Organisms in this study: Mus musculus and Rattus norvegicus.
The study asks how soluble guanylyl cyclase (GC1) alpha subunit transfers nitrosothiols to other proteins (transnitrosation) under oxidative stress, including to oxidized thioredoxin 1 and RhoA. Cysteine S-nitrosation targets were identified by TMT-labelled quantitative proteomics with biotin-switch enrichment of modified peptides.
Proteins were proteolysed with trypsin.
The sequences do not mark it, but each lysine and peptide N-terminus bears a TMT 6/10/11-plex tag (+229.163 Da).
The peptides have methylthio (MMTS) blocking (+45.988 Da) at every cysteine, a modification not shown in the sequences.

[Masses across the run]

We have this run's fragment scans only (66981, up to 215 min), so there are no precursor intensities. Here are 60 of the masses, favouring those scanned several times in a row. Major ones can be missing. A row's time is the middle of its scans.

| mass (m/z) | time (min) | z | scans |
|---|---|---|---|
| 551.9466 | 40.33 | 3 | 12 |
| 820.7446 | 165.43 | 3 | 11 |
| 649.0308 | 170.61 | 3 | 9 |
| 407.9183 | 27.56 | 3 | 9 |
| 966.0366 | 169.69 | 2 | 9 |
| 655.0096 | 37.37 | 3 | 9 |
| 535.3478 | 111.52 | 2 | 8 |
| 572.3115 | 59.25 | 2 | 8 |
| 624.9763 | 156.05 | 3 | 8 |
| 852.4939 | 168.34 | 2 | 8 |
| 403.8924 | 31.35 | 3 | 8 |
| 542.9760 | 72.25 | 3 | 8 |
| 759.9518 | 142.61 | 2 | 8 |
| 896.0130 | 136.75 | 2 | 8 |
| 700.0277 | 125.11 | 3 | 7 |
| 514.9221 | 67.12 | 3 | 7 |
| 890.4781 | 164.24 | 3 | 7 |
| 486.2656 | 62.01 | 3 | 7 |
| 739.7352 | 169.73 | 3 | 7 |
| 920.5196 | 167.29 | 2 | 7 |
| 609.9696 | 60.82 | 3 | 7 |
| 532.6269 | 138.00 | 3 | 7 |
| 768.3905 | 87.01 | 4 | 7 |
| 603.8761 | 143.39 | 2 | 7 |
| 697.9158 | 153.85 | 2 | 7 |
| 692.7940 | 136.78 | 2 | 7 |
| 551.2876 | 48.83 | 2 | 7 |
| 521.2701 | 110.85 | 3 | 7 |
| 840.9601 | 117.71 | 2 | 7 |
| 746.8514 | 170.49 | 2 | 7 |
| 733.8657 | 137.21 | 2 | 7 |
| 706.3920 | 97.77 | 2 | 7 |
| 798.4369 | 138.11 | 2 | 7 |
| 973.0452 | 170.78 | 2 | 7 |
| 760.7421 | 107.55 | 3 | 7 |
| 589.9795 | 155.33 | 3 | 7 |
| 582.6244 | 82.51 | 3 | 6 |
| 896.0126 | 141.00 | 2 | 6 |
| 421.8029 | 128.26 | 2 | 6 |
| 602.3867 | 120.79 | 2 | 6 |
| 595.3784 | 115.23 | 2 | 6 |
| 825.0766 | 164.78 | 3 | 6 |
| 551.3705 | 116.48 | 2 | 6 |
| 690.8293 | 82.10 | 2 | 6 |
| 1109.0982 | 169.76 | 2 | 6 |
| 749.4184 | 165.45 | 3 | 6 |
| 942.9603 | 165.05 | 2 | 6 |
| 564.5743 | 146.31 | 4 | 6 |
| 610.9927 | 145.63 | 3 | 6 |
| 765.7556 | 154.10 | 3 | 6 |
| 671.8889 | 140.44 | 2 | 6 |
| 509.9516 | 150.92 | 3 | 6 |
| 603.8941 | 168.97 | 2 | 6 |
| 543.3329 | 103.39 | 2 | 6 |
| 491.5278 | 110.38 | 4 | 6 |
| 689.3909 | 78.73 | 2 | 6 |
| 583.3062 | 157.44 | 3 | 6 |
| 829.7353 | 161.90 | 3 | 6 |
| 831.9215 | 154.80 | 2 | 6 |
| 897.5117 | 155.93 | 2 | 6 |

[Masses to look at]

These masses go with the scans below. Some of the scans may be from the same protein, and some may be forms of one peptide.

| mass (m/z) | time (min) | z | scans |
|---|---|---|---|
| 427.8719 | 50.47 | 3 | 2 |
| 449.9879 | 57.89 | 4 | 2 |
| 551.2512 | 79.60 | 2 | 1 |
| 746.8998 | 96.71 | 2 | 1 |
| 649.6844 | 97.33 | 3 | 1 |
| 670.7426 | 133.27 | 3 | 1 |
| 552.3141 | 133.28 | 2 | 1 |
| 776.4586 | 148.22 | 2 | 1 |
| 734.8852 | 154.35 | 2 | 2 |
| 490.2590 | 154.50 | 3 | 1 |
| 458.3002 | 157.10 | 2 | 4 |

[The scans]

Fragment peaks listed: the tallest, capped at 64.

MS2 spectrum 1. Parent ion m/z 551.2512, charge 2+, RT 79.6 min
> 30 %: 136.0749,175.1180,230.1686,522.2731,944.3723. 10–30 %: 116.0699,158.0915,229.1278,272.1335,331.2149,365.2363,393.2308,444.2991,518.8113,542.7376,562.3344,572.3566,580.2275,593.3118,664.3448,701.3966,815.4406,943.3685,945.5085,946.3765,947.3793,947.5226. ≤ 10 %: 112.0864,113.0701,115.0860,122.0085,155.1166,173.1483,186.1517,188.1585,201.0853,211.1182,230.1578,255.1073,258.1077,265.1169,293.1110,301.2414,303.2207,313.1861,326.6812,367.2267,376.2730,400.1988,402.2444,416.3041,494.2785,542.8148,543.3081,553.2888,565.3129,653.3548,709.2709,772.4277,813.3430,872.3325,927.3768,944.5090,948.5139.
Possible sequences:
#1 YEAACNR (prob. 98%)
Interpreted peaks: {"112.09": "R-NH3 immonium", "136.07": "Y immonium", "158.09": "y1-NH3+", "175.12": "y1+", "230.17": "intact tag", "272.13": "y2-NH3+", "365.24": "a1+", "393.23": "b1+", "494.28": "a2+", "522.27": "b2+", "542.74": "precursor-NH3++", "565.31": "a3+", "580.23": "y5+", "593.31": "b3+", "664.34": "b4+", "709.27": "y6+", "813.34": "b5+", "927.38": "b6+"}

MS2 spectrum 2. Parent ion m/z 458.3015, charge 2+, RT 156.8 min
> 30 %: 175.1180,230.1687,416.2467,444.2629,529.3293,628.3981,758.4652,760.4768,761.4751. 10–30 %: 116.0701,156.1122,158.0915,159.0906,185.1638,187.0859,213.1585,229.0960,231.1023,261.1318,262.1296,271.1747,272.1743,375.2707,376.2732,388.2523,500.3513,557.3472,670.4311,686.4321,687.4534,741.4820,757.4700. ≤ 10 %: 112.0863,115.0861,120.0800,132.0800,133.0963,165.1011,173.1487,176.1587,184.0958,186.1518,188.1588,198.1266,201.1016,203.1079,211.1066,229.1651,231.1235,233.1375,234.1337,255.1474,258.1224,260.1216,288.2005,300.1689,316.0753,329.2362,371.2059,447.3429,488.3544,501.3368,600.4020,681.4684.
Possible sequences: unknown

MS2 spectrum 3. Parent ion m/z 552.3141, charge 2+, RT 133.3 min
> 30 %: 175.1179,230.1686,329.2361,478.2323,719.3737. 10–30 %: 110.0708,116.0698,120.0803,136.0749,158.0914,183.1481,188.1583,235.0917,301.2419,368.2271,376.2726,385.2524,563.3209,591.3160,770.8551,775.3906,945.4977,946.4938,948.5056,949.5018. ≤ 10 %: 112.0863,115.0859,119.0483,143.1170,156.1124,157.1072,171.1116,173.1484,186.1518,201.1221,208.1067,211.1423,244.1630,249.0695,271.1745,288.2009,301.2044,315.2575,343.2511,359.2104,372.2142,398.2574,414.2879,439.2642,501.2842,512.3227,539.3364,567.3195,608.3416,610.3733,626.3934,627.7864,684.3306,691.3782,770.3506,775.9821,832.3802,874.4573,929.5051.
Possible sequences:
#1 VCLQPIR (prob. 99%)
Interpreted peaks: {"112.09": "R-NH3 immonium", "157.11": "y1-H2O+", "158.09": "y1-NH3+", "175.12": "y1+", "183.15": "internal PI-CO", "211.14": "internal PI", "230.17": "intact tag", "271.17": "y2-NH3+", "288.20": "y2+", "301.24": "a1+", "329.24": "b1+", "368.23": "y3-NH3+", "385.25": "y3+", "478.23": "b2+", "563.32": "a3+", "591.32": "b3+", "626.39": "y5+", "691.38": "a4+", "719.37": "b4+", "775.39": "y6+", "929.51": "b6+"}

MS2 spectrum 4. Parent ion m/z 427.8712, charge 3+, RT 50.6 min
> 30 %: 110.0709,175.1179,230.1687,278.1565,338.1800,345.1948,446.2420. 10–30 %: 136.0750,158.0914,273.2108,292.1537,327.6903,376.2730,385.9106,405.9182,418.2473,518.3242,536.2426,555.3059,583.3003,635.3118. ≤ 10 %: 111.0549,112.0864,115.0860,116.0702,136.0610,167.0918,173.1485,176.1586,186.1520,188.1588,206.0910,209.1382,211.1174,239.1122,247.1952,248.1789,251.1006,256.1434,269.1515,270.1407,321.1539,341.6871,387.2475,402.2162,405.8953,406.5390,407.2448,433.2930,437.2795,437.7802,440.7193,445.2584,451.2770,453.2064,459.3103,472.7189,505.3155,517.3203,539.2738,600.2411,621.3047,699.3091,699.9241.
Possible sequences:
#1 DTHVM[+15.9949]DYR (prob. 99%)
Interpreted peaks: {"110.07": "H immonium", "112.09": "R-NH3 immonium", "136.08": "Y immonium", "158.09": "y1-NH3+", "175.12": "y1+", "211.12": "internal TH-CO", "230.17": "intact tag", "239.11": "internal TH", "292.15": "b3++", "321.15": "y2-NH3+", "338.18": "y2+", "341.69": "b4++", "345.19": "b1+", "406.54": "precursor-CH4SO+++", "418.25": "a2+", "446.24": "b2+", "453.21": "y3+", "472.72": "b6++", "536.24": "y4-CH4SO+", "555.31": "a3+", "583.30": "b3+", "600.24": "y4+", "635.31": "y5-CH4SO+", "699.31": "y5+"}

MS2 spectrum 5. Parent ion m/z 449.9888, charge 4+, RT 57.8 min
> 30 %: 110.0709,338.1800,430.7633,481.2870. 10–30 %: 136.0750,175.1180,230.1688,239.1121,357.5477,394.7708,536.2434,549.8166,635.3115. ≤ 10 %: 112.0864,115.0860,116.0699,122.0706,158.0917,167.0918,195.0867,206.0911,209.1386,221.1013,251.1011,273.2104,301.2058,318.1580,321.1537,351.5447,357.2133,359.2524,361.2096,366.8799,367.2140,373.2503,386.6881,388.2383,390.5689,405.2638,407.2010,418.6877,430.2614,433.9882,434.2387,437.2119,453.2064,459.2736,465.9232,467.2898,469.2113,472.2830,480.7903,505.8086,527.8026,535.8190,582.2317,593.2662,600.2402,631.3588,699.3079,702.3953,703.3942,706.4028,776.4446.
Compared with scan 4, this peptide measures about 515.33 Da heavier. The peaks in common include scan 4's y1+, y2+, y3+, y4+ and y5+. Shifted by that mass, divided by the ion's charge: scan 4's b3++ to 549.82 (b6++ here).
Possible sequences:
#1 ASKDTHVM[+15.9949]DYR (prob. 99%)
Interpreted peaks: {"110.07": "H immonium", "112.09": "R-NH3 immonium", "136.08": "Y immonium", "158.09": "y1-NH3+", "175.12": "y1+", "221.10": "internal TH-H2O", "230.17": "intact tag", "239.11": "internal TH", "273.21": "a1+", "301.21": "b1+", "321.15": "y2-NH3+", "338.18": "y2+", "366.88": "b6+++", "367.21": "b6+++ isotope", "373.25": "b3++", "386.69": "y6-CH4SO++", "388.24": "b2+", "418.69": "y6++", "430.76": "b4++", "433.99": "precursor-CH4SO++++", "434.24": "precursor-CH4SO++++ isotope", "437.21": "y7-CH4SO++", "453.21": "y3+", "469.21": "y7++", "472.28": "b5-H2O++", "481.29": "b5++", "536.24": "y4-CH4SO+", "549.82": "b6++", "582.23": "y4-H2O+", "600.24": "y4+", "635.31": "y5-CH4SO+", "699.31": "y5+"}

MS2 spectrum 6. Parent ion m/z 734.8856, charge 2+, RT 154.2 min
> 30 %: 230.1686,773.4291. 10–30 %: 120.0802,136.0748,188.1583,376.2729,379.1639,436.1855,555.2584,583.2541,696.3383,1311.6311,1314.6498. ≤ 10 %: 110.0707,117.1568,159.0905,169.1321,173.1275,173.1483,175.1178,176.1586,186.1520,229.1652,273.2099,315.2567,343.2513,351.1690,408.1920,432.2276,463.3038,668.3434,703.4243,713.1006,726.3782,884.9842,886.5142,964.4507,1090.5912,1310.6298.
Possible sequences:
#1 CGFLPGNEK (prob. 99%)
Interpreted peaks: {"120.08": "F immonium", "230.17": "intact tag", "351.17": "a1+", "376.27": "y1+", "379.16": "b1+", "408.19": "a2+", "436.19": "b2+", "555.26": "a3+", "583.25": "b3+", "668.34": "a4+", "696.34": "b4+", "773.43": "y5+", "886.51": "y6+", "964.45": "b7+", "1090.59": "y8+"}

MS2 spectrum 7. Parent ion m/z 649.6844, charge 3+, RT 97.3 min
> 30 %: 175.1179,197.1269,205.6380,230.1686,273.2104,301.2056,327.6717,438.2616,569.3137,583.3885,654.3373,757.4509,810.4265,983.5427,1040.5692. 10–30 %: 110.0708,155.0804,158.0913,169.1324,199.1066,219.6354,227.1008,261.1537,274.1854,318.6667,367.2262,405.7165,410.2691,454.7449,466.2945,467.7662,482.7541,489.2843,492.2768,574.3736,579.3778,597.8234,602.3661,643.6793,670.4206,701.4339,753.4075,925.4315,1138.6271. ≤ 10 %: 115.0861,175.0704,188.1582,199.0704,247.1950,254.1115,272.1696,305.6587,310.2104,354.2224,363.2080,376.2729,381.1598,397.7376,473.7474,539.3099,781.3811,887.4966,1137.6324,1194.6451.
Possible sequences:
#1 AHTDVGPGPESSPVLVR (prob. 99%)
Interpreted peaks: {"110.07": "H immonium", "155.08": "internal GP", "158.09": "y1-NH3+", "169.13": "internal PV-CO", "175.07": "internal SS", "175.12": "y1+", "197.13": "internal PV", "199.11": "internal PE-CO", "219.64": "b2++", "227.10": "internal PE", "230.17": "intact tag", "261.15": "b3-H2O++", "273.21": "a1+", "274.19": "y2+", "301.21": "b1+", "310.21": "internal PVL", "318.67": "b4-H2O++", "327.67": "b4++", "405.72": "b6++", "410.27": "a2+", "438.26": "b2+", "473.75": "b8-H2O++", "482.75": "b8++", "492.28": "y9++", "539.31": "b3+", "569.31": "y11++", "583.39": "y5+", "597.82": "y12++", "643.68": "precursor-H2O+++", "654.34": "b4+", "670.42": "y6+", "753.41": "b5+", "757.45": "y7+", "810.43": "b6+", "983.54": "y9+", "1040.57": "y10+", "1194.65": "y12+"}

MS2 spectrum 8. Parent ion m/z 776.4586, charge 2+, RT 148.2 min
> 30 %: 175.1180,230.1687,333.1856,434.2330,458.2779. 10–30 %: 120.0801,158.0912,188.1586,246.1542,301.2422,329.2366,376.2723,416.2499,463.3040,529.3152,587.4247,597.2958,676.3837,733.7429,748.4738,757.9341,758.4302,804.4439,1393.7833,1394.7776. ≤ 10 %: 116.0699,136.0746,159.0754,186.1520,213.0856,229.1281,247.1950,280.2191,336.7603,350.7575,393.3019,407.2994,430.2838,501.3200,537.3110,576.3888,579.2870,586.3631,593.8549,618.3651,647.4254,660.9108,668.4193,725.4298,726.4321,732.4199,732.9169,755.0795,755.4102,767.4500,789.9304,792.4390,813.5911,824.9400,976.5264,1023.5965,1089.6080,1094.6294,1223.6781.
Possible sequences:
#1 VEAFQTAISK (prob. 99%)
Interpreted peaks: {"120.08": "F immonium", "230.17": "intact tag", "301.24": "a1+", "329.24": "b1+", "376.27": "y1+", "430.28": "a2+", "458.28": "b2+", "463.30": "y2+", "501.32": "a3+", "529.32": "b3+", "576.39": "y3+", "647.43": "y4+", "676.38": "b4+", "748.47": "y5+", "767.45": "precursor-H2O++", "804.44": "b5+", "976.53": "b7+", "1023.60": "y7+", "1089.61": "b8+", "1094.63": "y8+", "1223.68": "y9+"}
Likely interfering peptide: KLLM[+15.9949]M[+15.9949]AGIDDCYTSAR [z=3] - y1+ 175.12, y2+ 246.15, y3+ 333.19, y4+ 434.23, y5+ 597.30, b3+ 813.59

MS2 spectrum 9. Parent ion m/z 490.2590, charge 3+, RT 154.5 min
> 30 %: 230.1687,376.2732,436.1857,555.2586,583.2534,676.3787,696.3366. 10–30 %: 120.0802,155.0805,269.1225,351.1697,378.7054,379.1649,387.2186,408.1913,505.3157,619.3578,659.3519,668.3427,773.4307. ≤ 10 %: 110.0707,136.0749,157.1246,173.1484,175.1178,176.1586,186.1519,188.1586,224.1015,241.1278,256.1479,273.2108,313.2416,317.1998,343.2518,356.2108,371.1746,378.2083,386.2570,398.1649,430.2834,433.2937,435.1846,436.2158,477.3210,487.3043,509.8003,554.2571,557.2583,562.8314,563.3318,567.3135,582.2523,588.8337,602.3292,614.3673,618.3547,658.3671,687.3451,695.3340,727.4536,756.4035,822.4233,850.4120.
The same neutral mass as scan 6, at another charge and at about the same time. Shared peaks include scan 6's b1+, b2+, b3+, b4+, y1+ and y5+.
Possible sequences:
#1 CGFLPGNEK (prob. 99%)
Interpreted peaks: {"120.08": "F immonium", "155.08": "internal PG", "230.17": "intact tag", "269.12": "internal PGN", "351.17": "a1+", "376.27": "y1+", "378.71": "y5-NH3++", "379.16": "b1+", "387.22": "y5++", "398.16": "internal PGNE", "408.19": "a2+", "436.19": "b2+", "487.30": "y2-H2O+", "505.32": "y2+", "555.26": "a3+", "583.25": "b3+", "602.33": "y3-NH3+", "619.36": "y3+", "658.37": "y4-H2O+", "659.35": "y4-NH3+", "668.34": "a4+", "676.38": "y4+", "696.34": "b4+", "756.40": "y5-NH3+", "773.43": "y5+", "850.41": "b6+"}

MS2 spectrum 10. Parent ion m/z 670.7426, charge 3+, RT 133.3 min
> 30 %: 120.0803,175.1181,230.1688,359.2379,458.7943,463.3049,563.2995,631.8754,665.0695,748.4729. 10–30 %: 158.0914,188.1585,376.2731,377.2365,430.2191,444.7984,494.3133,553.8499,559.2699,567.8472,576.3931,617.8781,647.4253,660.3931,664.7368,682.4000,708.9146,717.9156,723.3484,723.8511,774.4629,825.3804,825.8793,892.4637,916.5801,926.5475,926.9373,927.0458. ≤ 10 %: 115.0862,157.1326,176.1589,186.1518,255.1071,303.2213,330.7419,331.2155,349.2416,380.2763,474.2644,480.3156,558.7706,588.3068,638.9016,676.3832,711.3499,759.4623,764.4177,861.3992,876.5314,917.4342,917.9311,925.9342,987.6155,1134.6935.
Compared with scan 8, the neutral mass is about 458.30 Da heavier. Recurring here: scan 8's y1+, y2+, y3+, y4+ and y5+. Shifted by that mass: that scan's b2+ to 916.58 (b4+ here), b3+ to 987.62 (b5+ here), b4+ to 1134.69 (b6+ here).
Possible sequences:
#1 TKVEAFQTAISK (prob. 99%)
Interpreted peaks: {"120.08": "F immonium", "230.17": "intact tag", "303.22": "a1+", "331.22": "b1+", "376.27": "y1+", "458.79": "b4++", "463.30": "y2+", "494.31": "b5++", "567.85": "b6++", "576.39": "y3+", "631.88": "b7++", "647.43": "y4+", "664.74": "precursor-H2O+++", "665.07": "precursor-NH3+++", "682.40": "b8++", "708.91": "b9-H2O++", "717.92": "b9++", "748.47": "y5+", "774.46": "b10++", "876.53": "y6+", "916.58": "b4+", "987.62": "b5+", "1134.69": "b6+"}

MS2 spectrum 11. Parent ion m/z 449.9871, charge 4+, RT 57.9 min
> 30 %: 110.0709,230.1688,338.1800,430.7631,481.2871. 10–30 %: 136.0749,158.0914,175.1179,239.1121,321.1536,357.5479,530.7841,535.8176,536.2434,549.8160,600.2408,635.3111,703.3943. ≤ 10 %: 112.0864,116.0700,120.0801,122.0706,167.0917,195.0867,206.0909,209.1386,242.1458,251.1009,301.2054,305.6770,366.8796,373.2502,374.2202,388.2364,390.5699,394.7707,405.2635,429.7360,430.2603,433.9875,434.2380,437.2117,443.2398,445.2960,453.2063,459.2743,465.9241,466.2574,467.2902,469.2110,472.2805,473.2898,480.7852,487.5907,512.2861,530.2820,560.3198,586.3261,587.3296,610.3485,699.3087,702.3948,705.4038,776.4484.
Same precursor as scan 5 and at about the same time. Recurring here: scan 5's b6++, b6+++, y1+, y2+, y3+, y4+, y5+ and y7++.
Possible sequences:
#1 ASKDTHVM[+15.9949]DYR (prob. 99%)
Interpreted peaks: {"110.07": "H immonium", "112.09": "R-NH3 immonium", "136.07": "Y immonium", "158.09": "y1-NH3+", "175.12": "y1+", "230.17": "intact tag", "239.11": "internal TH", "301.21": "b1+", "321.15": "y2-NH3+", "338.18": "y2+", "366.88": "b6+++", "373.25": "b3++", "388.24": "b2+", "430.76": "b4++", "433.99": "precursor-CH4SO++++", "434.24": "precursor-CH4SO++++ isotope", "437.21": "y7-CH4SO++", "445.30": "internal SK", "453.21": "y3+", "469.21": "y7++", "472.28": "b5-H2O++", "473.29": "internal KD", "481.29": "b5++", "536.24": "y4-CH4SO+", "549.82": "b6++", "560.32": "internal SKD", "600.24": "y4+", "635.31": "y5-CH4SO+", "699.31": "y5+"}

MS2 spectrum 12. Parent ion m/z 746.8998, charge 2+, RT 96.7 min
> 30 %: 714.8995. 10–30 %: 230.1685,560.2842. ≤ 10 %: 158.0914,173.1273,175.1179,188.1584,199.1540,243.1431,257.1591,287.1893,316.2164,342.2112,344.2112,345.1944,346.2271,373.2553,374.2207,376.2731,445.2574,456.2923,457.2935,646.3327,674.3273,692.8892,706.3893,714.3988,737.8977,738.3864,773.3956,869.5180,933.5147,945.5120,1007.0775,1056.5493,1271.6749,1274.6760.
Possible sequences:
#1 GSADNVTVM[+15.9949]VVR (prob. 99%)
Interpreted peaks: {"158.09": "y1-NH3+", "175.12": "y1+", "230.17": "intact tag", "257.16": "y2-NH3+", "287.19": "b1+", "346.23": "a2+", "373.26": "y3+", "374.22": "b2+", "445.26": "b3+", "456.29": "y4-CH4SO+", "560.28": "b4+", "646.33": "a5+", "674.33": "b5+", "714.90": "precursor-CH4SO++", "737.90": "precursor-H2O++", "738.39": "precursor-NH3++", "773.40": "b6+", "869.52": "y8-CH4SO+", "933.51": "y8+", "1056.55": "b9-CH4SO+"}

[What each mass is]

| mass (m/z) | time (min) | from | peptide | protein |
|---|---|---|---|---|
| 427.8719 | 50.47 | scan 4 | DTHVM[+15.9949]DYR | Psme2 |
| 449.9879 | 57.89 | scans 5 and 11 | ASKDTHVM[+15.9949]DYR | Psme2 |
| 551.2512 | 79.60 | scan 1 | YEAACNR | Ilkap |
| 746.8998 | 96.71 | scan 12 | GSADNVTVM[+15.9949]VVR | Ilkap |
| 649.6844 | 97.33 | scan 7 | AHTDVGPGPESSPVLVR | Ptprf |
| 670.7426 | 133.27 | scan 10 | TKVEAFQTAISK | Psme2 |
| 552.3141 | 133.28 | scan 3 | VCLQPIR | Ptprf (or a close relative) |
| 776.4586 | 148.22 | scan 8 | VEAFQTAISK | Psme2 |
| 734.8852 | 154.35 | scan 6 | CGFLPGNEK | Psme2 |
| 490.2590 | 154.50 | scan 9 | CGFLPGNEK | Psme2 |
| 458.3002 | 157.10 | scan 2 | unassigned | - |

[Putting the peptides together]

- Scans 1 and 12: 2 peptides of Integrin-linked kinase-associated serine/threonine phosphatase 2C (Ilkap, Q9Z1Z6, Rattus norvegicus). These scans cover residues 363-369 and 378-389 of its 392 residues.
- Scans 3 and 7: 2 peptides of Receptor-type tyrosine-protein phosphatase F (Ptprf, Q64604, Rattus norvegicus). These scans cover residues 686-702 and 1672-1678 of its 1898 residues. 1 of the peptides could also come from a close relative.
- Scans 4, 5, 6, 8, 9, 10 and 11: 5 peptides of Proteasome activator complex subunit 2 (Psme2, Q63798, Rattus norvegicus). These scans cover residues 90-98, 154-165 and 177-187 of its 238 residues.